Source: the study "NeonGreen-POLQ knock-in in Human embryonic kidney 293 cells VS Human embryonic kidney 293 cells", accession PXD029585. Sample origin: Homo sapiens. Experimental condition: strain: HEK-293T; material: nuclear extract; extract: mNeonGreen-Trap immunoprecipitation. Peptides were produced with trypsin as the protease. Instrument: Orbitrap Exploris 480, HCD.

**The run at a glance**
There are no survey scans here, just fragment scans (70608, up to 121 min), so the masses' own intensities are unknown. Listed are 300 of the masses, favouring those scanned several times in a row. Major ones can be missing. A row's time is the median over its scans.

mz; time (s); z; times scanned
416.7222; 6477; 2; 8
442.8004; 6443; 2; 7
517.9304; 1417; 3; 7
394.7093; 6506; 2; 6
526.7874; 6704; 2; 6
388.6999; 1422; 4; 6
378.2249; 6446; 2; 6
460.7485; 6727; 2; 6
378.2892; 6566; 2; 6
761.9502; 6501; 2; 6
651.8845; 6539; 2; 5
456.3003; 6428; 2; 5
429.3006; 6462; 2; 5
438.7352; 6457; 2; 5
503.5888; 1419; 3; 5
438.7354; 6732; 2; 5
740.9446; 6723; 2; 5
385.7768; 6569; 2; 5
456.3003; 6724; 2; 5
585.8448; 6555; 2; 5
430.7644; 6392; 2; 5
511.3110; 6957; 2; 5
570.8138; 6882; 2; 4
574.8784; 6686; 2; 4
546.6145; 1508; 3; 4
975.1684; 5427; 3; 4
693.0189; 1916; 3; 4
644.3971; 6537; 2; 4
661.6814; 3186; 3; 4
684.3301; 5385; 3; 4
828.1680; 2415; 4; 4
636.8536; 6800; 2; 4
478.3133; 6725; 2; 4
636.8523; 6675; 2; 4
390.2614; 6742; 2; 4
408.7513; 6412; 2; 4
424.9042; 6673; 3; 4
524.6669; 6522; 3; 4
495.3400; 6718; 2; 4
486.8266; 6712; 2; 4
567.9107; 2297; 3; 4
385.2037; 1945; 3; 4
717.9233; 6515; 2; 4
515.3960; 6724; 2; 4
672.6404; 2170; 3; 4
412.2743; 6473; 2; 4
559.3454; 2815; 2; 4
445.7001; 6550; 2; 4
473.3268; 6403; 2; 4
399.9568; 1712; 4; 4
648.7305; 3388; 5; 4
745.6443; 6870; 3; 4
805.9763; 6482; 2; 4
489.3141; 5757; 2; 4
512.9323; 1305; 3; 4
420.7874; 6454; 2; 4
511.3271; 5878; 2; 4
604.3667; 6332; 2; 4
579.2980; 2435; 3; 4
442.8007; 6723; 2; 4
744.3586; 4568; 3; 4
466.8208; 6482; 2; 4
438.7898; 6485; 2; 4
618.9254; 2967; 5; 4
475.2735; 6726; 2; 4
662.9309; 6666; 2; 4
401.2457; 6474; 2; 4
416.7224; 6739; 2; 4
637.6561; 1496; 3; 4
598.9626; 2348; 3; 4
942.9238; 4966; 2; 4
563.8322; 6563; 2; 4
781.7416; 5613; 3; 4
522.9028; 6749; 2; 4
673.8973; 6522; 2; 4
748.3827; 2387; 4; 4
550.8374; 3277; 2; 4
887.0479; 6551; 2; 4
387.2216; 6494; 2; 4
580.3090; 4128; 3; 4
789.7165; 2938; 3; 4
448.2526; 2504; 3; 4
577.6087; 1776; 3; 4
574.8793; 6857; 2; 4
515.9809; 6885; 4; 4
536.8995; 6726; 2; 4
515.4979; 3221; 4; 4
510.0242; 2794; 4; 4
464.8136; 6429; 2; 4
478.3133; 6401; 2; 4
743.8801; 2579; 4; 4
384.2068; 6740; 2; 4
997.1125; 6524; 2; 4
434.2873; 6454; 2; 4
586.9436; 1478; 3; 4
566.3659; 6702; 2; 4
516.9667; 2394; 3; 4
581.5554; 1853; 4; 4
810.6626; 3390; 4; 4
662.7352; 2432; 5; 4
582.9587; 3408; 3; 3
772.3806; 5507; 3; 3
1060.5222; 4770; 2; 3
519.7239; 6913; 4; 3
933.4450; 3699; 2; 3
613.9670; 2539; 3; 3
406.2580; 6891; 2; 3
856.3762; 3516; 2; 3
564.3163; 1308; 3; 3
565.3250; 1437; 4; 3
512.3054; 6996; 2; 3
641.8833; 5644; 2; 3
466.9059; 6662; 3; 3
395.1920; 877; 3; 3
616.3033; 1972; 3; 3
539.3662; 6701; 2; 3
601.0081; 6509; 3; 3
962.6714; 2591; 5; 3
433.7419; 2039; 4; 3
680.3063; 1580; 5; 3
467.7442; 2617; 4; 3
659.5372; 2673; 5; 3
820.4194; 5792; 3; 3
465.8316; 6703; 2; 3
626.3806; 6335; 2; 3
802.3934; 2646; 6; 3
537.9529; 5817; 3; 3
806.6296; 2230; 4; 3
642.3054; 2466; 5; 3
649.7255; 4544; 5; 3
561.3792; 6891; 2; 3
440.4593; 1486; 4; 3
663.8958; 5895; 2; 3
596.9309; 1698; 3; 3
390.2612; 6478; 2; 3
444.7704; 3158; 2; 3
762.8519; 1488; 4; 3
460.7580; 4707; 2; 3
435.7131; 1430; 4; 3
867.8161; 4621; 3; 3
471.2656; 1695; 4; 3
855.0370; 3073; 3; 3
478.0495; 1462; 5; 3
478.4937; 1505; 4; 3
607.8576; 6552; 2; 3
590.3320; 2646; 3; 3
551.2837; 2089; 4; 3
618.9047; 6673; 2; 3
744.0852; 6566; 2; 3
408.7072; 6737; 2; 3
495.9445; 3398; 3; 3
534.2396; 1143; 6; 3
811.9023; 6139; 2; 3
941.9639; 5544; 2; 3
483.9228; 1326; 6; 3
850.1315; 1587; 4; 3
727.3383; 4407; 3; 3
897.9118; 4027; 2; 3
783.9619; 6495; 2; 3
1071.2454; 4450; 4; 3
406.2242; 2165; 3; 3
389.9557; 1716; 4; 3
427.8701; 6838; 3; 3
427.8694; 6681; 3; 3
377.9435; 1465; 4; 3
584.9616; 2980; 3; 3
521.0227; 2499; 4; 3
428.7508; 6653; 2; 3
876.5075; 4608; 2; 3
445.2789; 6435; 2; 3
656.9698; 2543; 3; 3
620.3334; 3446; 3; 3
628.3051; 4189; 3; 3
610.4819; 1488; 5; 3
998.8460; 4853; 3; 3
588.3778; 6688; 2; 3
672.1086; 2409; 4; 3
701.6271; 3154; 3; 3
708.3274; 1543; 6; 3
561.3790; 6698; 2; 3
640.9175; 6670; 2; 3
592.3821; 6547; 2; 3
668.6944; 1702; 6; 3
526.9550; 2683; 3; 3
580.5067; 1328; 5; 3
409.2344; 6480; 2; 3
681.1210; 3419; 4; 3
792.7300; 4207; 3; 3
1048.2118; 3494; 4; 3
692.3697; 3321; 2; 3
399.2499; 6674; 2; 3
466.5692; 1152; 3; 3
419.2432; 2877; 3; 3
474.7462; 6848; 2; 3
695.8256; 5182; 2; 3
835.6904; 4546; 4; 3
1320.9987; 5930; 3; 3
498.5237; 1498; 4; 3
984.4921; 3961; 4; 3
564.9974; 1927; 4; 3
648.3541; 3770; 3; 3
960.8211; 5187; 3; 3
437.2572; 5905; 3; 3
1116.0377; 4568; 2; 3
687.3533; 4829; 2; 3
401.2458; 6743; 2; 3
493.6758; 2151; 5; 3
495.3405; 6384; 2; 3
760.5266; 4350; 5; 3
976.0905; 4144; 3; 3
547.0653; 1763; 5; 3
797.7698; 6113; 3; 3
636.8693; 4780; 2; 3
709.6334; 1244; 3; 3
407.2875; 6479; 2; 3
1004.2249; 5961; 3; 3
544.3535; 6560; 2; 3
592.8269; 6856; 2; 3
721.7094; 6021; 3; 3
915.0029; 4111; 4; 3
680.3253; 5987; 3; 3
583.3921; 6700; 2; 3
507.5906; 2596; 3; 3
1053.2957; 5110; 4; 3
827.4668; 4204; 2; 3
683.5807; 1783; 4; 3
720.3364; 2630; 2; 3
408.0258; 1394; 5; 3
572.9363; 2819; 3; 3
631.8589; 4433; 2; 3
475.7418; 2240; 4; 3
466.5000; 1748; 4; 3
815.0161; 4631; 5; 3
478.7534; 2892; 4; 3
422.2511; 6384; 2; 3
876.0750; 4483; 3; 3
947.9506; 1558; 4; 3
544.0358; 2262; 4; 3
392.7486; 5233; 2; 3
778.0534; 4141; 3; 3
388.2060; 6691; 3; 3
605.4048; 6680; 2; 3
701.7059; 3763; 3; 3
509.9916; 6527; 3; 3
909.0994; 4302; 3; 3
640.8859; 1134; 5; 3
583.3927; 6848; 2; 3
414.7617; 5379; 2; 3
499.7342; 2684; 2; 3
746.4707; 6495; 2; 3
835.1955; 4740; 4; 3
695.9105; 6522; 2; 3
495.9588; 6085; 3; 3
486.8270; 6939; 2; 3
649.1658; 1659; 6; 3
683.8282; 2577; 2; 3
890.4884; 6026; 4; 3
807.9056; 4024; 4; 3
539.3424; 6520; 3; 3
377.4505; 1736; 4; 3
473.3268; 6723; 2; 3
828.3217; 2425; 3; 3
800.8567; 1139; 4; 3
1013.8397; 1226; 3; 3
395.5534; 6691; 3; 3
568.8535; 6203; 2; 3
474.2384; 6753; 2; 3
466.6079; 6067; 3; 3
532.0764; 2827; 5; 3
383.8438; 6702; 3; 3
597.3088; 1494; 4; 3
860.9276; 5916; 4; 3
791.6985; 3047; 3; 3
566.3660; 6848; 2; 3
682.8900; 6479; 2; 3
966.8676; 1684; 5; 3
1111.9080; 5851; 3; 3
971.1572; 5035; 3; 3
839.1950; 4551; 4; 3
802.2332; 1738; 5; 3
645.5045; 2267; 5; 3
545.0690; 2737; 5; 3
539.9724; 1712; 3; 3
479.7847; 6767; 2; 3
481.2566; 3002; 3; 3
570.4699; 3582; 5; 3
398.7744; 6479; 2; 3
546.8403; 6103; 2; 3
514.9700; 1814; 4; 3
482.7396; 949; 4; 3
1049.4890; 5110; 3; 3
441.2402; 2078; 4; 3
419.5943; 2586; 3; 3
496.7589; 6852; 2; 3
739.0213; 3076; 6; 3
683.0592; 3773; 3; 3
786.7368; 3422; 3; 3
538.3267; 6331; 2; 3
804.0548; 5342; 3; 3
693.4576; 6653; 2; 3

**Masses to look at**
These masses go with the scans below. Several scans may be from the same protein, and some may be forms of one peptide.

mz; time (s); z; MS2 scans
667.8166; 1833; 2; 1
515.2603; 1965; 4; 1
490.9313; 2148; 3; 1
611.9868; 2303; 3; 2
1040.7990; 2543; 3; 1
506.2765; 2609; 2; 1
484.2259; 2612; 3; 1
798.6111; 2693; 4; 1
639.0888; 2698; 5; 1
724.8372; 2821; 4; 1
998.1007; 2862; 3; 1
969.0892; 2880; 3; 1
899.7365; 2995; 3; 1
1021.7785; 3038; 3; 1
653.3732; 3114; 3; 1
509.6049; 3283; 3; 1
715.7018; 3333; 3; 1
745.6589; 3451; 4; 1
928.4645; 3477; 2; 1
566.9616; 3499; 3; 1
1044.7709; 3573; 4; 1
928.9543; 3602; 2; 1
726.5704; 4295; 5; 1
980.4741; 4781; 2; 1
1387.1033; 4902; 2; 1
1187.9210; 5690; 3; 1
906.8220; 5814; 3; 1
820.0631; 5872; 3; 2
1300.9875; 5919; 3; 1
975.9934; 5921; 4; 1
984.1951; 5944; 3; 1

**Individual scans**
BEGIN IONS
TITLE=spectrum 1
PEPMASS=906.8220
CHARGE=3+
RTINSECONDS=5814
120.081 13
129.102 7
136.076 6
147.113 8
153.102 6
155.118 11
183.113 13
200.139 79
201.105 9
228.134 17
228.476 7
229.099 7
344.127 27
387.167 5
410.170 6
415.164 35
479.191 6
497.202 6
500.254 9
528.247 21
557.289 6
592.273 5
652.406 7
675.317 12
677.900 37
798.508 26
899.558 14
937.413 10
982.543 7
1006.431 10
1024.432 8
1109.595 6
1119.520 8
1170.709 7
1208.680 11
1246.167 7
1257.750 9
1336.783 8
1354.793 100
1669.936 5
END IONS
Candidate: NLPMDAIFFDSIPSGTLTPVKDLVK
Confidence in the match: probable, 90%
Source protein: Mis18-binding protein 1 (MIS18BP1, Q6P0N0)
Peak annotations:
- 147.11: y1+
- 798.51: y7+
- 899.56: y8+
- 1170.71: y11+
- 1257.75: y12+
- 1354.79: y13+
- 677.90: y13++
- 1669.94: y16+
- 982.54: y18++
- 1246.17: y23++
- 228.13: b2+
- 129.10: y1-H2O+
- 1336.78: y13-H2O+
- 200.14: a2+
- 201.11: internal PM-CO
- 229.10: internal PM
- 344.13: internal PMD
- 410.17: internal FFD
- 415.16: internal PMDA
- 497.20: internal FFDS
- 528.25: internal PMDAI
- 557.29: internal PSGTLT
- 652.41: internal PVKDLV
- 675.32: internal PMDAIF
- 120.08: F immonium

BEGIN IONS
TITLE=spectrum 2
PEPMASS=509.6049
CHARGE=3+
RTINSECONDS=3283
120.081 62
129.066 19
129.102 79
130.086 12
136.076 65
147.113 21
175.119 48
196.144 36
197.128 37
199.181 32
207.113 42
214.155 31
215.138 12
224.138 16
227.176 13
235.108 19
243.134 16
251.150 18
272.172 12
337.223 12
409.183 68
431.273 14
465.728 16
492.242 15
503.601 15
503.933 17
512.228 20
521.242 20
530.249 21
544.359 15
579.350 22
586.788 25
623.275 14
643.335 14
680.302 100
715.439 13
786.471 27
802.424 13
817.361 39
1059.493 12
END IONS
Candidate: QILIELHGMTSER
Confidence in the match: confident, 99%
Source protein: Integrator complex subunit 8 (INTS8, Q75QN2)
Peak annotations:
- 175.12: y1+
- 492.24: y4+
- 623.28: y5+
- 680.30: y6+
- 817.36: y7+
- 409.18: y7++
- 465.73: y8++
- 1059.49: y9+
- 530.25: y9++
- 586.79: y10++
- 643.34: y11++
- 521.24: y9-H2O++
- 224.14: b2-H2O+
- 337.22: b3-H2O+
- 579.35: b5-H2O+
- 214.16: a2+
- 503.60: precursor-H2O+++
- 503.93: precursor-NH3+++
- 199.18: internal IL-CO
- 215.14: internal IE-CO
- 227.18: internal IL
- 243.13: internal IE
- 251.15: internal LH

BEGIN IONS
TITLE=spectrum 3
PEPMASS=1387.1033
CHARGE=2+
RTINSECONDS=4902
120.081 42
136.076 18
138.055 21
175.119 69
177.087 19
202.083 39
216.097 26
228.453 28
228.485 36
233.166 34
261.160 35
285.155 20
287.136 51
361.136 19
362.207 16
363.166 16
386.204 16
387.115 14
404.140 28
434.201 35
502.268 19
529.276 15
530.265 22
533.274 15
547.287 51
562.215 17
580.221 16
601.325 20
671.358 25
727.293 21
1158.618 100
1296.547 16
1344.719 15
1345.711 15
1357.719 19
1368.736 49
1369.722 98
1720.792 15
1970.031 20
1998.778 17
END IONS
Candidate: LFTNAVESLDEEEKDYYFSNSDSA
Confidence in the match: probable, 90%
Source protein: Mis18-binding protein 1 (MIS18BP1, Q6P0N0)
Peak annotations:
- 177.09: y2+
- 580.22: y6+
- 727.29: y7+
- 1296.55: y11+
- 261.16: b2+
- 362.21: b3+
- 547.29: b5+
- 1720.79: b15+
- 361.14: y4-H2O+
- 562.22: y6-H2O+
- 529.28: b5-H2O+
- 530.27: b5-NH3+
- 233.17: a2+
- 285.16: internal NAV
- 287.14: internal TNA
- 363.17: internal FTN
- 386.20: internal TNAV
- 404.14: internal SNSD
- 434.20: internal FTNA
- 120.08: F immonium
- 136.08: Y immonium

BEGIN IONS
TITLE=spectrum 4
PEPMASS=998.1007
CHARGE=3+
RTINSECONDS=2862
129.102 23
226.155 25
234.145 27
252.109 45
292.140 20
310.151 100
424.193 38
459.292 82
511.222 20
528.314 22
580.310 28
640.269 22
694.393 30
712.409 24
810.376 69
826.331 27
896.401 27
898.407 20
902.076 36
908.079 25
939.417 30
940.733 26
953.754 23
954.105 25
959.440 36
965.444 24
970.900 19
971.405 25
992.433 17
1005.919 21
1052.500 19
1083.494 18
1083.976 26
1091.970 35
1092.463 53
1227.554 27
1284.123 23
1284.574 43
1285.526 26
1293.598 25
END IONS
Candidate: TAHNSEADLEESFNEHELEPSS[+79.9663]PKSK
Confidence in the match: probable, 85%
Source protein: PHD finger protein 6 (PHF6, Q8IWS0)
Peak annotations:
- 234.15: y2+
- 459.29: y4+
- 810.38: y7+
- 1052.50: y9+
- 898.41: y15++
- 1083.98: y18++
- 940.73: y24+++
- 310.15: b3+
- 424.19: b4+
- 511.22: b5+
- 640.27: b6+
- 826.33: b8+
- 939.42: b9+
- 970.90: b17++
- 1091.97: b19++
- 129.10: y1-H2O+
- 528.31: y5-H3PO4+
- 292.14: b3-H2O+
- 965.44: precursor-H3PO4+++
- 992.43: precursor-NH3+++
- 226.16: internal PK
- 252.11: internal HN
- 971.41: b17++ isotope
- 1092.46: b19++ isotope

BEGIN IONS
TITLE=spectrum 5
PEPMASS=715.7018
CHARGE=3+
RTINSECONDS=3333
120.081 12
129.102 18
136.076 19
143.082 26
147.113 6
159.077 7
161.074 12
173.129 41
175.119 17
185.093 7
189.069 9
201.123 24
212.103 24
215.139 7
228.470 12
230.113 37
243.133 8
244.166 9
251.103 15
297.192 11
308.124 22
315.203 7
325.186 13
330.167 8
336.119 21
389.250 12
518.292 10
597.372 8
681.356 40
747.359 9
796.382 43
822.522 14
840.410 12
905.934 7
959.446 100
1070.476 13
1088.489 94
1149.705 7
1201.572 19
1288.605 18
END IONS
Candidate: GMSADYEEILDVPKPQKPK
Confidence in the match: probable, 90%
Source protein: Zinc finger CCHC domain-containing protein 9 (ZCCHC9, Q8N567)
Peak annotations:
- 147.11: y1+
- 244.17: y2+
- 597.37: y5+
- 822.52: y7+
- 1149.71: y10+
- 189.07: b2+
- 129.10: y1-H2O+
- 161.07: a2+
- 136.08: Y immonium
Probable second peptide in the scan: AASLEYDYETIR [z=2] - b2+ 143.08, y1+ 175.12, b3+ 230.11, y3+ 389.25, y4+ 518.29, y5+ 681.36, y6+ 796.38, y7+ 959.45, y8+ 1088.49, y9+ 1201.57, y10+ 1288.61

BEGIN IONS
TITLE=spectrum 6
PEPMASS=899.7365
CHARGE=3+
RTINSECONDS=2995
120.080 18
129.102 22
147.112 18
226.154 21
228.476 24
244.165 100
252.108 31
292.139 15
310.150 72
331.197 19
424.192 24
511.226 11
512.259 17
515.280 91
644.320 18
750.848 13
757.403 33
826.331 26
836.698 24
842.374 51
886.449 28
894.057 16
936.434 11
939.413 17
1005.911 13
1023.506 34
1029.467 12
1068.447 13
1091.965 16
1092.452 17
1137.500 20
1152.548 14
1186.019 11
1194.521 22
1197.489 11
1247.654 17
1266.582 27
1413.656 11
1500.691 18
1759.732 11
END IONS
Against scan 4, the neutral mass is about 295.09 Da lighter. Recurring here: that scan's b3+, b4+, b5+, b8+, b9+ and b19++. Moved by the same mass, divided by the ion's charge: scan 4's y7+ to 515.28 (y5+ here), y9+ to 757.40 (y7+ here), y15++ to 750.85 (y13++ here), y18++ to 936.43 (y16++ here), y24+++ to 842.37 (y22+++ here).
Candidate: TAHNSEADLEESFNEHELEPSSPK
Confidence in the match: confident, 99%
Source protein: PHD finger protein 6 (PHF6, Q8IWS0)
Peak annotations:
- 147.11: y1+
- 244.17: y2+
- 331.20: y3+
- 515.28: y5+
- 644.32: y6+
- 757.40: y7+
- 886.45: y8+
- 1023.51: y9+
- 512.26: y9++
- 1152.55: y10+
- 1266.58: y11+
- 1413.66: y12+
- 1500.69: y13+
- 750.85: y13++
- 936.43: y16++
- 1029.47: y18++
- 1137.50: y20++
- 1194.52: y21++
- 842.37: y22+++
- 310.15: b3+
- 424.19: b4+
- 511.23: b5+
- 826.33: b8+
- 939.41: b9+
- 1068.45: b10+
- 1197.49: b11+
- 1091.97: b19++
- 129.10: y1-H2O+
- 226.15: y2-H2O+
- 1186.02: y21-NH3++
- 292.14: b3-H2O+
- 894.06: precursor-NH3+++
- 252.11: internal HN
- 120.08: F immonium

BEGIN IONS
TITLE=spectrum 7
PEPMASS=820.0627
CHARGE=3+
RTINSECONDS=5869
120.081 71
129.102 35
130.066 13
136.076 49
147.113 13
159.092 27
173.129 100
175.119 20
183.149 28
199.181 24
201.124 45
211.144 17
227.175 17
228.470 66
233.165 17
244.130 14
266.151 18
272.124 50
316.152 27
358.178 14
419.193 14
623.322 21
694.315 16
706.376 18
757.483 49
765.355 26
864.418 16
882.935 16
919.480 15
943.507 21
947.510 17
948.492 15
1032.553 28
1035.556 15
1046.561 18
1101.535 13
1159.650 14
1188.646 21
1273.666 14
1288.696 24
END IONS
Candidate: SYVQGVTWDPLGQYVATLSCDR
Confidence in the match: possible, 60%
Source protein: Chromatin assembly factor 1 subunit B (CHAF1B, Q13112), if the peptide is right
Peak annotations:
- 175.12: y1+
- 694.32: y6+
- 765.36: y7+
- 864.42: y8+
- 136.08: Y immonium
- 159.09: W immonium
Probable second peptide in the scan: TVDLQDAEEAVELVQYAYFKK [z=3] - y1+ 147.11, b2+ 201.12, b3+ 316.15, y8+ 1046.56, y9+ 1159.65, y10+ 1288.70

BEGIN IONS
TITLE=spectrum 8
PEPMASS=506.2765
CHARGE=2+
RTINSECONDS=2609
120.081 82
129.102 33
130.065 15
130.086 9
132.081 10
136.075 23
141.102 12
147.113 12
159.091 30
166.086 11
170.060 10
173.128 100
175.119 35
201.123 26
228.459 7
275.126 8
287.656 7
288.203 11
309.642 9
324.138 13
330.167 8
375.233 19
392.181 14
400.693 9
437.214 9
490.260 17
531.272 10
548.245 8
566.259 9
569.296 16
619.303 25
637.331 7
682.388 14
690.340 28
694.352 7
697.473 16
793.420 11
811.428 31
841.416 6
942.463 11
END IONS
Candidate: SIEIGHEVK
Confidence in the match: confident, 99%
Source protein: BET1 homolog (BET1, O15155)
Peak annotations:
- 147.11: y1+
- 569.30: y5+
- 682.39: y6+
- 811.43: y7+
- 201.12: b2+
- 330.17: b3+
- 637.33: b6+
- 129.10: y1-H2O+
- 130.09: y1-NH3+
- 793.42: y7-H2O+
- 173.13: a2+
- 437.21: internal EIGH

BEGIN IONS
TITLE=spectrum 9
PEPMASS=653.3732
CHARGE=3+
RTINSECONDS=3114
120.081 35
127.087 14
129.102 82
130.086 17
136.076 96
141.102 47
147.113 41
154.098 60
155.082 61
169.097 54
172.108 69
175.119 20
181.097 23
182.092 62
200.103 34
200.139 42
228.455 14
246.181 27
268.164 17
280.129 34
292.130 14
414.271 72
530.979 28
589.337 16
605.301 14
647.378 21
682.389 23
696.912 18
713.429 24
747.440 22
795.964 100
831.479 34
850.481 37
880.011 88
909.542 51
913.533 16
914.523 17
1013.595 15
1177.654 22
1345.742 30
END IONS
Candidate: QAPAPTVIRDPPSITPAVK
Confidence in the match: confident, 99%
Source protein: Chromatin assembly factor 1 subunit B (CHAF1B, Q13112)
Peak annotations:
- 147.11: y1+
- 246.18: y2+
- 414.27: y4+
- 909.54: y9+
- 647.38: y12++
- 696.91: y13++
- 747.44: y14++
- 795.96: y15++
- 831.48: y16++
- 880.01: y17++
- 200.10: b2+
- 129.10: y1-H2O+
- 130.09: y1-NH3+
- 182.09: b2-H2O+
- 280.13: b3-NH3+
- 172.11: a2+
- 141.10: internal AP-CO
- 169.10: internal AP
- 268.16: internal PAV
- 682.39: internal PTVIRD

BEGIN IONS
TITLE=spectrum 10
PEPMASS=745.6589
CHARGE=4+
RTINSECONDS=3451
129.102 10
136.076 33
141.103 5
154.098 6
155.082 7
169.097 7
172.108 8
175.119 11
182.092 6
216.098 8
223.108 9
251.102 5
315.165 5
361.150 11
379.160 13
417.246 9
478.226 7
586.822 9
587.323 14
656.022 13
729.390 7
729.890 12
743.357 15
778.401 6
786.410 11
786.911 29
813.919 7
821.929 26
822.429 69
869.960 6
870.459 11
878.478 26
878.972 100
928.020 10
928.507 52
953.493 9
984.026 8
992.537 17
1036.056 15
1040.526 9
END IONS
Candidate: QAPAPTVIRDPPSITPAVKSPLPGPSEEK
Confidence in the match: possible, 60%
Source protein: Chromatin assembly factor 1 subunit B (CHAF1B, Q13112), if the peptide is right
Peak annotations:
- 743.36: y7+
- 953.49: y9+
- 1040.53: y10+
- 129.10: y1-H2O+
- 182.09: b2-H2O+
- 172.11: a2+

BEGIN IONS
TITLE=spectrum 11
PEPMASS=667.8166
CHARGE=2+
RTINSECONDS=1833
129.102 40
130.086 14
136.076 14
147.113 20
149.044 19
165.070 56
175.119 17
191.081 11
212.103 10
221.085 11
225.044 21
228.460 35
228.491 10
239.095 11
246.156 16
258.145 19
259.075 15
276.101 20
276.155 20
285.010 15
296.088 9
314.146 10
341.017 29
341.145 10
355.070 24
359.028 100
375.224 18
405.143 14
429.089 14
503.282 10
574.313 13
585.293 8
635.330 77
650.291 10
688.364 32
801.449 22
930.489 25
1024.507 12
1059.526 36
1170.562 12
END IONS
Candidate: M[+15.9949]QEELNAQVEK
Confidence in the match: confident, 99%
Source protein: Selenoprotein S (SELENOS, Q9BQE4)
Peak annotations:
- 147.11: y1+
- 276.16: y2+
- 375.22: y3+
- 503.28: y4+
- 688.36: y6+
- 801.45: y7+
- 930.49: y8+
- 1059.53: y9+
- 276.10: b2+
- 405.14: b3+
- 129.10: y1-H2O+
- 130.09: y1-NH3+
- 258.15: y2-H2O+
- 1170.56: y10-NH3+
- 585.29: y10-H2O++
- 212.10: b2-CH4SO+
- 259.08: b2-NH3+
- 341.15: b3-CH4SO+
- 314.15: internal NAQ

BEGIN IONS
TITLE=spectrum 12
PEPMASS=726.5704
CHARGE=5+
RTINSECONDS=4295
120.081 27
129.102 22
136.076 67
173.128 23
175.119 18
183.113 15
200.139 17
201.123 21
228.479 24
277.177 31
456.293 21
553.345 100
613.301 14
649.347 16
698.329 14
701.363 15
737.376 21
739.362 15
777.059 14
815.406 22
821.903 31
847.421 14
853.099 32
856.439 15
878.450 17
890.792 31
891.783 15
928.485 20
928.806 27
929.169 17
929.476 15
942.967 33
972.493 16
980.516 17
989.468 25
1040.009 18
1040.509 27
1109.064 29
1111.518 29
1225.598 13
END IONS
Candidate: QVMLNEMLLLDIHTHEAGTGQAGERPPSDLISR
Confidence in the match: probable, 90%
Source protein: Integrator complex subunit 8 (INTS8, Q75QN2)
Peak annotations:
- 175.12: y1+
- 649.35: y12++
- 856.44: y17++
- 1040.01: y20++
- 739.36: y21+++
- 777.06: y22+++
- 815.41: y23+++
- 853.10: y24+++
- 890.79: y25+++
- 928.49: y26+++
- 200.14: a2+
- 1040.51: y20++ isotope

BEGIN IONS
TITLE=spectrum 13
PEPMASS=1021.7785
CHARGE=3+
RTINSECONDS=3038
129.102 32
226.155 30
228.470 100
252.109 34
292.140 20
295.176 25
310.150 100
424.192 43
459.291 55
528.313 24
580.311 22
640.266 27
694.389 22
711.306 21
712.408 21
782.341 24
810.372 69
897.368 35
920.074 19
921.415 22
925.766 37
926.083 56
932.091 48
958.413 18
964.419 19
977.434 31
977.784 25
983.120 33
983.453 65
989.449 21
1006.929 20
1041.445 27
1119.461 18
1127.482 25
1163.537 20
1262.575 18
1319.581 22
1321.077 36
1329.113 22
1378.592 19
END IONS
Candidate: TAHNSEAADLEESFNEHELEPSS[+79.9663]PKSK
Confidence in the match: probable, 85%
Source protein: a variant or close relative of PHD finger protein 6 (PHF6, Q8IWS0)
Peak annotations:
- 459.29: y4+
- 810.37: y7+
- 964.42: y25+++
- 310.15: b3+
- 424.19: b4+
- 640.27: b6+
- 711.31: b7+
- 782.34: b8+
- 897.37: b9+
- 1127.48: b20++
- 129.10: y1-H2O+
- 528.31: y5-H3PO4+
- 921.42: y8-H2O+
- 1163.54: y10-H2O+
- 292.14: b3-H2O+

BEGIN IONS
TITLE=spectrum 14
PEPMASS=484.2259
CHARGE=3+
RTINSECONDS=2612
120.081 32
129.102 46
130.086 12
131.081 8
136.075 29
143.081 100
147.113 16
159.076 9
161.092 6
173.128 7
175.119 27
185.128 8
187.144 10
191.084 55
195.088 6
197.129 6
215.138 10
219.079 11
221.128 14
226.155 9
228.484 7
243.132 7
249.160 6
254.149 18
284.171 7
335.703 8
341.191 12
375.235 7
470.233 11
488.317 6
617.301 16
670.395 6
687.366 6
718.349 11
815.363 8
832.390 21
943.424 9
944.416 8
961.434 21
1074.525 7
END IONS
Candidate: SMGTLENTFEGHK
Confidence in the match: confident, 99%
Source protein: Mis18-binding protein 1 (MIS18BP1, Q6P0N0)
Peak annotations:
- 147.11: y1+
- 284.17: y2+
- 341.19: y3+
- 470.23: y4+
- 617.30: y5+
- 718.35: y6+
- 832.39: y7+
- 961.43: y8+
- 1074.53: y9+
- 219.08: b2+
- 129.10: y1-H2O+
- 130.09: y1-NH3+
- 815.36: y7-NH3+
- 943.42: y8-H2O+
- 944.42: y8-NH3+
- 191.08: a2+
- 131.08: internal GT-CO
- 159.08: internal GT
- 187.14: internal TL-CO
- 195.09: internal GH
- 197.13: internal TL-H2O
- 215.14: internal TL
- 243.13: internal LE
- 120.08: F immonium

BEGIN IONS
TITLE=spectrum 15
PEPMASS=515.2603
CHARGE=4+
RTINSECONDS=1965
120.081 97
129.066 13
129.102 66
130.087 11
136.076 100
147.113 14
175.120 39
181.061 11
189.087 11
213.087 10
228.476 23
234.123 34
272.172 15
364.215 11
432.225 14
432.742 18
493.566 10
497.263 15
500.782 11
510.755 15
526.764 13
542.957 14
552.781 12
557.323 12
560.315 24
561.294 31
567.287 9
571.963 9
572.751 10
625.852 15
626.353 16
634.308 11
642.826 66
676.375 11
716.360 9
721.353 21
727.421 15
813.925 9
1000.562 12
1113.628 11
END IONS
Candidate: QDTSSSTTHLAQQLKQER
Confidence in the match: confident, 99%
Source protein: Anillin (ANLN, Q9NQW6)
Peak annotations:
- 175.12: y1+
- 432.23: y3+
- 560.32: y4+
- 1000.56: y8+
- 500.78: y8++
- 1113.63: y9+
- 557.32: y9++
- 625.85: y10++
- 676.38: y11++
- 813.93: y14++
- 542.96: y14+++
- 571.96: y15+++
- 510.76: precursor-H2O++++
- 626.35: y10++ isotope

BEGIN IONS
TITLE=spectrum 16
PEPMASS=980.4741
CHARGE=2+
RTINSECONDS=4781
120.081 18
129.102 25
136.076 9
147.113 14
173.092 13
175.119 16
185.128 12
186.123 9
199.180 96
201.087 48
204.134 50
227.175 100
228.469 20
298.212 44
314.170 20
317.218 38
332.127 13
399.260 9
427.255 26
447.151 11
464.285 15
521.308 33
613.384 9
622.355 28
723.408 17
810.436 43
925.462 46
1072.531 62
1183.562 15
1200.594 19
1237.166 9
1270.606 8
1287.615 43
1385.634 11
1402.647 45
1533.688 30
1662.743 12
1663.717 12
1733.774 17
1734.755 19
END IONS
Candidate: LLAEMDSQFDSTTGFLGK
Confidence in the match: confident, 99%
Source protein: BET1 homolog (BET1, O15155)
Peak annotations:
- 147.11: y1+
- 204.13: y2+
- 317.22: y3+
- 464.29: y4+
- 521.31: y5+
- 622.36: y6+
- 723.41: y7+
- 810.44: y8+
- 925.46: y9+
- 1072.53: y10+
- 1200.59: y11+
- 1287.62: y12+
- 1402.65: y13+
- 1533.69: y14+
- 1662.74: y15+
- 1733.77: y16+
- 227.18: b2+
- 298.21: b3+
- 427.26: b4+
- 129.10: y1-H2O+
- 186.12: y2-H2O+
- 1183.56: y11-NH3+
- 1270.61: y12-NH3+
- 199.18: a2+
- 399.26: a4+
- 173.09: internal AE-CO
- 185.13: internal LA
- 201.09: internal AE
- 314.17: internal LAE
- 332.13: internal AEM
- 447.15: internal AEMD
- 120.08: F immonium

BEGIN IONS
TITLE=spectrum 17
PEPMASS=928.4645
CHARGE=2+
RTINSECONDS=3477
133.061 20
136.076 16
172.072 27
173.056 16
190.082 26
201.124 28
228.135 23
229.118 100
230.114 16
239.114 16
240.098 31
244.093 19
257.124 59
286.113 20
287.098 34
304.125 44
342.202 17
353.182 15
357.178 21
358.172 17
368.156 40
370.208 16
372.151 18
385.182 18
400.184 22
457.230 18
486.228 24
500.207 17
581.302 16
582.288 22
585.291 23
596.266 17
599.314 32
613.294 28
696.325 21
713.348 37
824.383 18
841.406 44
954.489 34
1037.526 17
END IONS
Candidate: VEIDQQQLTQQQLNGN
Confidence in the match: confident, 99%
Source protein: PHD finger protein 6 (PHF6, Q8IWS0)
Peak annotations:
- 133.06: y1+
- 190.08: y2+
- 304.13: y3+
- 229.12: b2+
- 342.20: b3+
- 457.23: b4+
- 585.29: b5+
- 713.35: b6+
- 841.41: b7+
- 954.49: b8+
- 172.07: y2-H2O+
- 173.06: y2-NH3+
- 286.11: y3-H2O+
- 287.10: y3-NH3+
- 400.18: y4-NH3+
- 696.33: b6-NH3+
- 824.38: b7-NH3+
- 1037.53: b9-H2O+
- 201.12: a2+
- 228.14: internal LN
- 230.11: internal TQ
- 244.09: internal DQ
- 257.12: internal QQ
- 357.18: internal IDQ
- 358.17: internal TQQ
- 370.21: internal QQL
- 372.15: internal DQQ
- 385.18: internal QQQ
- 486.23: internal TQQQ
- 500.21: internal DQQQ

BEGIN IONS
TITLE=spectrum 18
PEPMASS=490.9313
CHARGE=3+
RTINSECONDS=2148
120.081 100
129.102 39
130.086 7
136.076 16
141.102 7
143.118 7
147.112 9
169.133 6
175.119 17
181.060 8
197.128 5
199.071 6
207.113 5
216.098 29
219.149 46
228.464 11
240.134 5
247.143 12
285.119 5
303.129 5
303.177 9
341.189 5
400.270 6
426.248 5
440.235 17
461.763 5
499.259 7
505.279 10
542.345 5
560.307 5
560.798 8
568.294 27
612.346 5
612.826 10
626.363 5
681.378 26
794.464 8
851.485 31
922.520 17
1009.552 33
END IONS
Candidate: VFSQSAGLIQHQR
Confidence in the match: confident, 99%
Source protein: Zinc finger and SCAN domain-containing protein 9 (ZSCAN9, O15535)
Peak annotations:
- 175.12: y1+
- 303.18: y2+
- 440.24: y3+
- 568.29: y4+
- 681.38: y5+
- 341.19: y5++
- 794.46: y6+
- 851.49: y7+
- 426.25: y7++
- 922.52: y8+
- 461.76: y8++
- 1009.55: y9+
- 505.28: y9++
- 612.83: y11++
- 247.14: b2+
- 560.31: y10-H2O++
- 560.80: y10-NH3++
- 219.15: a2+
- 216.10: internal SQ
- 285.12: internal SQS-H2O
- 303.13: internal SQS
- 120.08: F immonium

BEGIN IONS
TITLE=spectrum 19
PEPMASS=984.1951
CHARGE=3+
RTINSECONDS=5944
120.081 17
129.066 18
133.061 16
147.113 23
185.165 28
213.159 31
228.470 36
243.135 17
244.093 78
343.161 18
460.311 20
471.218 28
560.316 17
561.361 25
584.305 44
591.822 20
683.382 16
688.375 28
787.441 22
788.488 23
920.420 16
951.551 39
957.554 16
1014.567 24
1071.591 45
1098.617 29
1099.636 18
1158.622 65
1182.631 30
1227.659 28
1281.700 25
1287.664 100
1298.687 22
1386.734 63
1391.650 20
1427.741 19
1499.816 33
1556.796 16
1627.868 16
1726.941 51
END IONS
Candidate: LVINKDLAEEGVLEEAEFYNITSLIK
Confidence in the match: confident, 99%
Source protein: BTB/POZ domain-containing protein KCTD5 (KCTD5, Q9NXV2)
Peak annotations:
- 147.11: y1+
- 460.31: y4+
- 561.36: y5+
- 788.49: y7+
- 951.55: y8+
- 1098.62: y9+
- 1227.66: y10+
- 1298.69: y11+
- 1427.74: y12+
- 1556.80: y13+
- 213.16: b2+
- 1182.63: b11+
- 591.82: b11++
- 1281.70: b12+
- 185.17: a2+
- 120.08: F immonium

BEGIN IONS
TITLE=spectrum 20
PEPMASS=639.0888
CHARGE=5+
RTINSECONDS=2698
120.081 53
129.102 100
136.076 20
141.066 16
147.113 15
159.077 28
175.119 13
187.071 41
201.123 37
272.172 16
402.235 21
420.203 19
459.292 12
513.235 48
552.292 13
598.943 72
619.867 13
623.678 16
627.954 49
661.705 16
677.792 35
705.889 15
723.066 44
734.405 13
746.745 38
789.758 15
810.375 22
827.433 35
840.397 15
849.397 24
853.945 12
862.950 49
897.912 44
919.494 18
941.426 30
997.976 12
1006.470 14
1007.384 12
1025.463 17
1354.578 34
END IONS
Against scan 13, this peptide measures about 128.09 Da heavier. Shared peaks include scan 13's y4+ and y7+. Shifted by that mass: scan 13's b4+ to 552.29 (b5+ here), b9+ to 1025.46 (b10+ here).
Candidate: KTAHNSEAADLEESFNEHELEPSS[+79.9663]PKSK
Confidence in the match: likely, 70%
Alternatives: KTAHNSEAADLEESFNEHELEPS[+79.9663]SPKSK - unlikely, 15%
Localization is not certain.
Source protein: a variant or close relative of PHD finger protein 6 (PHF6, Q8IWS0)
Peak annotations for the leading candidate:
- 147.11: y1+
- 459.29: y4+
- 810.38: y7+
- 552.29: b5+
- 420.20: b8++
- 1025.46: b10+
- 513.24: b10++
- 129.10: y1-H2O+
- 120.08: F immonium

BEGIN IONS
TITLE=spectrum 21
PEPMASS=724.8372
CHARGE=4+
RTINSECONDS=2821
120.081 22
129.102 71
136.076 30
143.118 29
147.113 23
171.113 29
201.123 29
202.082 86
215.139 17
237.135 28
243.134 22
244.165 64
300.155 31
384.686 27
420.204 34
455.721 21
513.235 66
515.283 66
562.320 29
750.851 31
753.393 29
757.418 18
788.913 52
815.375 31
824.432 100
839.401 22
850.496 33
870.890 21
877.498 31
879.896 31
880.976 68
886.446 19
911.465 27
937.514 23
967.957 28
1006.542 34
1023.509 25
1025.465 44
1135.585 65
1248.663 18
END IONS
Candidate: KTAHNSEAADLEESFNEHELEPSSPK
Confidence in the match: confident, 99%
Source protein: a variant or close relative of PHD finger protein 6 (PHF6, Q8IWS0)
Peak annotations:
- 147.11: y1+
- 244.17: y2+
- 515.28: y5+
- 886.45: y8+
- 1023.51: y9+
- 750.85: y13++
- 815.38: y14++
- 879.90: y15++
- 384.69: b7++
- 839.40: b8+
- 420.20: b8++
- 455.72: b9++
- 1025.47: b10+
- 513.24: b10++
- 129.10: y1-H2O+
- 870.89: y15-H2O++
- 300.16: internal ADL
- 120.08: F immonium
Probable second peptide in the scan: SNIEETTISSQKI [z=2] - b2+ 202.08, y5+ 562.32, y8+ 877.50, y9+ 1006.54, y10+ 1135.59, y11+ 1248.66

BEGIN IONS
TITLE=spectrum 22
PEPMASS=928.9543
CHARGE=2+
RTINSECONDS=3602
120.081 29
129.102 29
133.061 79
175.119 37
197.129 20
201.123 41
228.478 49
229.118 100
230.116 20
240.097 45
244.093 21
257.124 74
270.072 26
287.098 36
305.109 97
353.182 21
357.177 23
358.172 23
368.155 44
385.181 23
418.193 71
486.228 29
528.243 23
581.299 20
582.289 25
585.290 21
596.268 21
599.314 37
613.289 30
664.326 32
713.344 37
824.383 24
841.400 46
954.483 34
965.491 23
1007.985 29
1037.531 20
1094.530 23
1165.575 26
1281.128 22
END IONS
Compared with scan 17, this peptide measures about 0.98 Da heavier. Shared peaks include that scan's b2+, b5+, b6+, b7+, b8+ and y1+. Shifted by that mass: scan 17's y3+ to 305.11.
Candidate: VEIDQQQLTQQQLN[+0.9840]GN
Confidence in the match: probable, 95%
Source protein: PHD finger protein 6 (PHF6, Q8IWS0)
Peak annotations:
- 133.06: y1+
- 305.11: y3+
- 418.19: y4+
- 229.12: b2+
- 585.29: b5+
- 713.34: b6+
- 841.40: b7+
- 954.48: b8+
- 287.10: y3-H2O+
- 824.38: b7-NH3+
- 1037.53: b9-H2O+
- 1165.58: b10-H2O+
- 201.12: a2+
- 244.09: internal DQ
- 257.12: internal QQ
- 357.18: internal IDQ
- 358.17: internal TQQ
- 385.18: internal QQQ
- 486.23: internal TQQQ

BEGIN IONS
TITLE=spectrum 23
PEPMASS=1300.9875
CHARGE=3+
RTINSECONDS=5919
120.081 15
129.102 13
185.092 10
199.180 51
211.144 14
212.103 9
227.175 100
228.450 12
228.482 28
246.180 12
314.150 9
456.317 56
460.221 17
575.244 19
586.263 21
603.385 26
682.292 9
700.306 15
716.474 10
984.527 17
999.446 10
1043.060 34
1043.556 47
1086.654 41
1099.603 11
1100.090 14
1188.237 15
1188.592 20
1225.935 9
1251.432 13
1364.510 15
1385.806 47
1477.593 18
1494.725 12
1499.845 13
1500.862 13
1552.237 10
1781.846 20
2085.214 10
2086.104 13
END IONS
Candidate: ILLPSFQDSEDDDDILPNMDKNPTTPSSVIFPLVK
Confidence in the match: probable, 90%
Source protein: Mis18-binding protein 1 (MIS18BP1, Q6P0N0)
Peak annotations:
- 246.18: y2+
- 456.32: y4+
- 603.39: y5+
- 716.47: y6+
- 1086.65: y10+
- 1385.81: y13+
- 1499.85: y14+
- 1043.06: y19++
- 1099.60: y20++
- 227.18: b2+
- 129.10: y1-H2O+
- 199.18: a2+
- 185.09: internal PS
- 211.14: internal LP
- 212.10: internal PN
- 460.22: internal PSFQ
- 575.24: internal PSFQD
- 586.26: internal PNMDK
- 700.31: internal PNMDKN
- 120.08: F immonium
- 1043.56: y19++ isotope

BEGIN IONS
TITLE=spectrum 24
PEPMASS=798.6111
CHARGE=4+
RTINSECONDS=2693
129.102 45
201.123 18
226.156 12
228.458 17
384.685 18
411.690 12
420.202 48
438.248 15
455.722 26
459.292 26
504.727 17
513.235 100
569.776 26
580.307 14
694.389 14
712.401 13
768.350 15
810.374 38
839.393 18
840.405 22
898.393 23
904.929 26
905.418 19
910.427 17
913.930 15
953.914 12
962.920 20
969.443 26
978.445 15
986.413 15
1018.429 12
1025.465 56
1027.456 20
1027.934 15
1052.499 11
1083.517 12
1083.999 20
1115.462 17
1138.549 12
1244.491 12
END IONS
Against scan 13, the neutral mass is about 128.10 Da heavier. Shared peaks include scan 13's y4+ and y7+. Moved by the same mass: that scan's b3+ to 438.25 (b4+ here), b7+ to 839.39 (b8+ here), b8+ to 910.43 (b9+ here), b9+ to 1025.47 (b10+ here).
Candidate: KTAHNSEAADLEESFNEHELEPSS[+79.9663]PKSK
Confidence in the match: likely, 75%
Alternatives: KTAHNSEAADLEESFNEHELEPS[+79.9663]SPKSK - unlikely, 10%
Localization is not certain.
Source protein: a variant or close relative of PHD finger protein 6 (PHF6, Q8IWS0)
Peak annotations for the leading candidate:
- 459.29: y4+
- 810.37: y7+
- 1052.50: y9+
- 898.39: y15++
- 962.92: y16++
- 438.25: b4+
- 384.69: b7++
- 839.39: b8+
- 420.20: b8++
- 910.43: b9+
- 455.72: b9++
- 1025.47: b10+
- 513.24: b10++
- 1138.55: b11+
- 569.78: b11++
- 129.10: y1-H2O+
- 712.40: y7-H3PO4+
- 913.93: y16-H3PO4++
- 953.91: y16-H2O++
- 978.45: y17-H3PO4++
- 1018.43: y17-H2O++
- 411.69: b8-NH3++
- 504.73: b10-NH3++
- 226.16: internal PK

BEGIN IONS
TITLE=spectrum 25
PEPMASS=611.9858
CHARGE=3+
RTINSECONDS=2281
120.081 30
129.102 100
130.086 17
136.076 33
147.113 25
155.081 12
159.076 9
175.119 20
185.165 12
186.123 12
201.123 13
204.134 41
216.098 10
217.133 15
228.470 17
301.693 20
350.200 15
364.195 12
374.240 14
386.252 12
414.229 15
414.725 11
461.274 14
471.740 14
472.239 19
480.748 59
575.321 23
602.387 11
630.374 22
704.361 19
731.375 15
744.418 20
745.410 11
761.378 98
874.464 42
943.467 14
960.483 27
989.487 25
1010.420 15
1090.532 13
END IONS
Candidate: RKTPFNTDLGENSGIGK
Confidence in the match: confident, 99%
Source protein: Mis18-binding protein 1 (MIS18BP1, Q6P0N0)
Peak annotations:
- 147.11: y1+
- 204.13: y2+
- 374.24: y4+
- 461.27: y5+
- 575.32: y6+
- 704.36: y7+
- 761.38: y8+
- 874.46: y9+
- 989.49: y10+
- 1090.53: y11+
- 386.25: b3+
- 630.37: b5+
- 744.42: b6+
- 960.48: b8+
- 480.75: b8++
- 129.10: y1-H2O+
- 130.09: y1-NH3+
- 186.12: y2-H2O+
- 364.20: b6-NH3++
- 414.23: b7-H2O++
- 414.73: b7-NH3++
- 943.47: b8-NH3+
- 471.74: b8-H2O++
- 472.24: b8-NH3++
- 216.10: internal NT
- 120.08: F immonium

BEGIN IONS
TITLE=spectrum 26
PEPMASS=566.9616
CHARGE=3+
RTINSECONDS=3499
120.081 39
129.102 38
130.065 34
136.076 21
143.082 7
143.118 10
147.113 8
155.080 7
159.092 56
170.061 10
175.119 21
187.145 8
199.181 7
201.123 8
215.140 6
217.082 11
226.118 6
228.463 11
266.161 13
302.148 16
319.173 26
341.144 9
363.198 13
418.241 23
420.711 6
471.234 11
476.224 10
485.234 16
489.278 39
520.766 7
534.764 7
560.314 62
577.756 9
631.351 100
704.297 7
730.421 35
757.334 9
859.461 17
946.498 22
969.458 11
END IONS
Candidate: HKPGFWSEVAAAVGSR
Confidence in the match: confident, 99%
Source protein: Mis18-binding protein 1 (MIS18BP1, Q6P0N0)
Peak annotations:
- 175.12: y1+
- 319.17: y3+
- 418.24: y4+
- 489.28: y5+
- 560.31: y6+
- 631.35: y7+
- 730.42: y8+
- 859.46: y9+
- 946.50: y10+
- 266.16: b2+
- 420.71: b7++
- 969.46: b8+
- 485.23: b8++
- 534.76: b9++
- 302.15: y3-NH3+
- 476.22: b8-H2O++
- 143.08: internal AA
- 155.08: internal PG
- 217.08: internal SE
- 120.08: F immonium
- 159.09: W immonium

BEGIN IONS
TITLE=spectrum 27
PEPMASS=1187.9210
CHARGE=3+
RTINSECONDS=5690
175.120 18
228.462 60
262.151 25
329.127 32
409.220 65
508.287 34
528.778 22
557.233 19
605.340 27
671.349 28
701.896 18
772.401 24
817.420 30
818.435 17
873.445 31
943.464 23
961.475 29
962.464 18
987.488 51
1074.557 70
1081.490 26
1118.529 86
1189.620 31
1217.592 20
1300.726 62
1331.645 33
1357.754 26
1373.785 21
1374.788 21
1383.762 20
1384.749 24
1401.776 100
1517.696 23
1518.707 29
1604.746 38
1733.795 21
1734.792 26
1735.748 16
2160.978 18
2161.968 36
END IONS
Candidate: RLSFTPDGSLLLTPAGCVESGENVMNTTYVFSR
Confidence in the match: confident, 99%
Source protein: Chromatin assembly factor 1 subunit B (CHAF1B, Q13112)
Peak annotations:
- 175.12: y1+
- 262.15: y2+
- 409.22: y3+
- 508.29: y4+
- 671.35: y5+
- 772.40: y6+
- 873.45: y7+
- 987.49: y8+
- 1118.53: y9+
- 1217.59: y10+
- 1331.65: y11+
- 1517.70: y13+
- 1604.75: y14+
- 1733.80: y15+
- 2160.98: y20+
- 605.34: b5+
- 817.42: b7+
- 961.48: b9+
- 1074.56: b10+
- 1300.73: b12+
- 1401.78: b13+
- 943.46: b9-H2O+
- 528.78: b10-H2O++
- 1383.76: b13-H2O+
- 1384.75: b13-NH3+
- 1373.79: a13+
- 329.13: internal PAGC
- 1374.79: a13+ isotope
- 1518.71: y13+ isotope
- 1734.79: y15+ isotope
- 2161.97: y20+ isotope

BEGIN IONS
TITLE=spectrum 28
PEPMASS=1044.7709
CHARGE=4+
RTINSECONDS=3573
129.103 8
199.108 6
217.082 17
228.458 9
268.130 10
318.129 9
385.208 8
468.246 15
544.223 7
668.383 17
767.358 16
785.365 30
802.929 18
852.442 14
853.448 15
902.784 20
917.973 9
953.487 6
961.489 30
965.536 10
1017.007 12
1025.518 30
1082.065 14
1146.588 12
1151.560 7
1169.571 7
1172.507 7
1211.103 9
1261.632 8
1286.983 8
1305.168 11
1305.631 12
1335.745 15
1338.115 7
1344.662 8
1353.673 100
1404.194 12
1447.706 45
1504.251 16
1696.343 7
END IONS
Candidate: TDTPPSSVPTSVISTPSTEEIQSETPGDAQGSPPELKRPR
Confidence in the match: probable, 90%
Source protein: Chromatin assembly factor 1 subunit B (CHAF1B, Q13112)
Peak annotations:
- 1335.75: y12+
- 668.38: y12++
- 802.93: y15++
- 853.45: y16++
- 917.97: y17++
- 961.49: y18++
- 1025.52: y19++
- 1082.07: y20++
- 1146.59: y21++
- 1211.10: y22++
- 1261.63: y23++
- 1353.67: y25++
- 902.78: y25+++
- 1404.19: y26++
- 1447.71: y27++
- 1504.25: y28++
- 1696.34: y32++
- 1286.98: y37+++
- 217.08: b2+
- 318.13: b3+
- 785.37: b8+
- 1169.57: b12+
- 1017.01: y19-NH3++
- 1344.66: y25-H2O++
- 767.36: b8-H2O+
- 1151.56: b12-H2O+
- 199.11: internal TP
- 385.21: internal SVPT
- 468.25: internal PPSSV
- 544.22: internal PSTEE

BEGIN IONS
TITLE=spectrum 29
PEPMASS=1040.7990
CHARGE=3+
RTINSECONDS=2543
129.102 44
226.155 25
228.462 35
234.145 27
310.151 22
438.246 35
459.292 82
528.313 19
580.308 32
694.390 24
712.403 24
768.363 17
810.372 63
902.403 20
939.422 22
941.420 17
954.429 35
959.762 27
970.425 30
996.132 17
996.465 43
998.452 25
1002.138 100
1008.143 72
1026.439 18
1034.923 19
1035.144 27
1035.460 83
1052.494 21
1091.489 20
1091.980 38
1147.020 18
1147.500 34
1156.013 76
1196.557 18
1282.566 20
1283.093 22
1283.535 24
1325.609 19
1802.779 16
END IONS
Relative to scan 4, this peptide measures about 128.09 Da heavier. Recurring here: that scan's y2+, y4+, y7+ and y9+. Moved by the same mass, divided by the ion's charge: scan 4's b3+ to 438.25 (b4+ here), b6+ to 768.36 (b7+ here), b8+ to 954.43 (b9+ here), b19++ to 1156.01 (b20++ here).
Candidate: KTAHNSEADLEESFNEHELEPSS[+79.9663]PKSK
Confidence in the match: confident, 98%
Source protein: PHD finger protein 6 (PHF6, Q8IWS0)
Peak annotations:
- 234.15: y2+
- 459.29: y4+
- 810.37: y7+
- 939.42: y8+
- 1052.49: y9+
- 438.25: b4+
- 768.36: b7+
- 954.43: b9+
- 1196.56: b11+
- 1325.61: b12+
- 1802.78: b16+
- 970.43: b17++
- 1091.49: b19++
- 1156.01: b20++
- 129.10: y1-H2O+
- 528.31: y5-H3PO4+
- 712.40: y7-H3PO4+
- 1026.44: b18-NH3++
- 1147.02: b20-H2O++
- 1147.50: b20-NH3++
- 1282.57: b23-H3PO4++
- 1008.14: precursor-H3PO4+++
- 226.16: internal PK
- 310.15: internal TAH

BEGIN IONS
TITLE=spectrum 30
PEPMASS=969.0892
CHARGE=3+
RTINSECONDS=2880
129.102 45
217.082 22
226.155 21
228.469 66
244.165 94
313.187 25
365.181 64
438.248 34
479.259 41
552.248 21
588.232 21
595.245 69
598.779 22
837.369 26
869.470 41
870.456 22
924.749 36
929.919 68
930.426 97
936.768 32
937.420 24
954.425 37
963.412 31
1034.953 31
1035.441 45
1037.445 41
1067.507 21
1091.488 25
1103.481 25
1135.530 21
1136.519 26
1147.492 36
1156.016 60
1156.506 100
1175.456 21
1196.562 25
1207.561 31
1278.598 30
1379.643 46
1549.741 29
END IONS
Against scan 29, the neutral mass is about 215.13 Da lighter. Recurring here: that scan's b4+, b9+, b11+, b19++ and b20++. Shifted by that mass: that scan's y4+ to 244.17 (y2+ here), y7+ to 595.25 (y5+ here), y9+ to 837.37 (y7+ here).
Candidate: KTAHNSEADLEESFNEHELEPSS[+79.9663]PK
Confidence in the match: probable, 90%
Source protein: PHD finger protein 6 (PHF6, Q8IWS0)
Peak annotations:
- 244.17: y2+
- 595.25: y5+
- 837.37: y7+
- 1103.48: y9+
- 552.25: y9++
- 438.25: b4+
- 954.43: b9+
- 1067.51: b10+
- 1196.56: b11+
- 598.78: b11++
- 1034.95: b18++
- 1091.49: b19++
- 1156.02: b20++
- 129.10: y1-H2O+
- 226.16: y2-H2O+
- 313.19: y3-H3PO4+
- 1147.49: b20-NH3++
- 963.41: precursor-NH3+++

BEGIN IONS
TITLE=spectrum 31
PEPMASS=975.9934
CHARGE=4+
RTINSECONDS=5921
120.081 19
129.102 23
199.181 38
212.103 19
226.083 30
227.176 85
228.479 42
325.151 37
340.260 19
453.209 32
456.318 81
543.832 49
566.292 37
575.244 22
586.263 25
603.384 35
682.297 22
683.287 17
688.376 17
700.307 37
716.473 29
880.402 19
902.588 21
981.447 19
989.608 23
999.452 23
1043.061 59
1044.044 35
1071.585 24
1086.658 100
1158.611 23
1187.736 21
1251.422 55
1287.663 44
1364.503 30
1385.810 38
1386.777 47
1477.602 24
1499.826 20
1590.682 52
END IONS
The same neutral mass as scan 23, at another charge and at about the same time. Recurring here: that scan's b2+, y4+, y5+, y6+, y10+, y13+, y14+ and y19++.
Candidate: ILLPSFQDSEDDDDILPNMDKNPTTPSSVIFPLVK
Confidence in the match: probable, 90%
Source protein: Mis18-binding protein 1 (MIS18BP1, Q6P0N0)
Peak annotations:
- 456.32: y4+
- 603.38: y5+
- 716.47: y6+
- 989.61: y9+
- 1086.66: y10+
- 543.83: y10++
- 1385.81: y13+
- 1499.83: y14+
- 1043.06: y19++
- 227.18: b2+
- 340.26: b3+
- 1590.68: b14+
- 129.10: y1-H2O+
- 199.18: a2+
- 212.10: internal PN
- 575.24: internal PSFQD
- 586.26: internal PNMDK
- 700.31: internal PNMDKN
- 120.08: F immonium

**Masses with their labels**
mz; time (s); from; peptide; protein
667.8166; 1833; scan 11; M[+15.9949]QEELNAQVEK; SELENOS
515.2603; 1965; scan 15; QDTSSSTTHLAQQLKQER; ANLN
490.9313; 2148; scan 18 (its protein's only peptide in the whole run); VFSQSAGLIQHQR; ZSCAN9 (rests on one peptide)
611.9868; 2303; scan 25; RKTPFNTDLGENSGIGK; MIS18BP1
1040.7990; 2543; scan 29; KTAHNSEADLEESFNEHELEPSS[+79.9663]PKSK; PHF6
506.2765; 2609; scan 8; SIEIGHEVK; BET1
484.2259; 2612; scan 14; SMGTLENTFEGHK; MIS18BP1
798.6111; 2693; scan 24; KTAHNSEAADLEESFNEHELEPSS[+79.9663]PKSK (site uncertain); a variant or close relative of PHF6
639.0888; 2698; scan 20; KTAHNSEAADLEESFNEHELEPSS[+79.9663]PKSK (site uncertain); a variant or close relative of PHF6
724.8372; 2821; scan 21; KTAHNSEAADLEESFNEHELEPSSPK; a variant or close relative of PHF6
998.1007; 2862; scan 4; TAHNSEADLEESFNEHELEPSS[+79.9663]PKSK; PHF6
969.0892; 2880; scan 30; KTAHNSEADLEESFNEHELEPSS[+79.9663]PK; PHF6
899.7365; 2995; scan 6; TAHNSEADLEESFNEHELEPSSPK; PHF6
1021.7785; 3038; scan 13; TAHNSEAADLEESFNEHELEPSS[+79.9663]PKSK; a variant or close relative of PHF6
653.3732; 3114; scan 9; QAPAPTVIRDPPSITPAVK; CHAF1B
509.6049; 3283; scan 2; QILIELHGMTSER; INTS8
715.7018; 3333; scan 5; GMSADYEEILDVPKPQKPK; ZCCHC9
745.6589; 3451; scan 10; QAPAPTVIRDPPSITPAVKSPLPGPSEEK (uncertain); CHAF1B, if the peptide is right
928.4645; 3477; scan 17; VEIDQQQLTQQQLNGN; PHF6
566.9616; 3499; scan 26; HKPGFWSEVAAAVGSR; MIS18BP1
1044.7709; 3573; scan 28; TDTPPSSVPTSVISTPSTEEIQSETPGDAQGSPPELKRPR; CHAF1B
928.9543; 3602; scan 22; VEIDQQQLTQQQLN[+0.9840]GN; PHF6
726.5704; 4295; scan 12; QVMLNEMLLLDIHTHEAGTGQAGERPPSDLISR; INTS8
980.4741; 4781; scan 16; LLAEMDSQFDSTTGFLGK; BET1
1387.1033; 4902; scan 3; LFTNAVESLDEEEKDYYFSNSDSA; MIS18BP1
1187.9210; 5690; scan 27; RLSFTPDGSLLLTPAGCVESGENVMNTTYVFSR; CHAF1B
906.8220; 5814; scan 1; NLPMDAIFFDSIPSGTLTPVKDLVK; MIS18BP1
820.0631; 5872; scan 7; SYVQGVTWDPLGQYVATLSCDR (uncertain); CHAF1B, if the peptide is right
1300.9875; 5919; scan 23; ILLPSFQDSEDDDDILPNMDKNPTTPSSVIFPLVK; MIS18BP1
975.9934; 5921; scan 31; ILLPSFQDSEDDDDILPNMDKNPTTPSSVIFPLVK; MIS18BP1
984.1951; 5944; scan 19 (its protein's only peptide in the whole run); LVINKDLAEEGVLEEAEFYNITSLIK; KCTD5 (rests on one peptide)

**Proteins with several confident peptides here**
- Scans 1, 3, 14, 23, 25, 26 and 31: 6 peptides of Mis18-binding protein 1 (MIS18BP1, Q6P0N0). These scans cover residues 23-47, 695-707, 898-913, 1000-1034 and 1092-1132 of its 1132 residues.
- Scans 2 and 12: 2 peptides of Integrator complex subunit 8 (INTS8, Q75QN2). These scans cover residues 527-539 and 609-641 of its 995 residues.
- Scans 4, 6, 13, 17, 20, 21, 22, 24, 29 and 30: 8 peptides of PHD finger protein 6 (PHF6, Q8IWS0) or of its close relatives.
- Scans 8 and 16: 2 peptides of BET1 homolog (BET1, O15155). These scans cover residues 50-58 and 63-80 of its 118 residues.
- Scans 9, 27 and 28: 3 peptides of Chromatin assembly factor 1 subunit B (CHAF1B, Q13112). These scans cover residues 239-271, 439-457 and 507-546 of its 559 residues. Scans 7 and 10 may belong here too.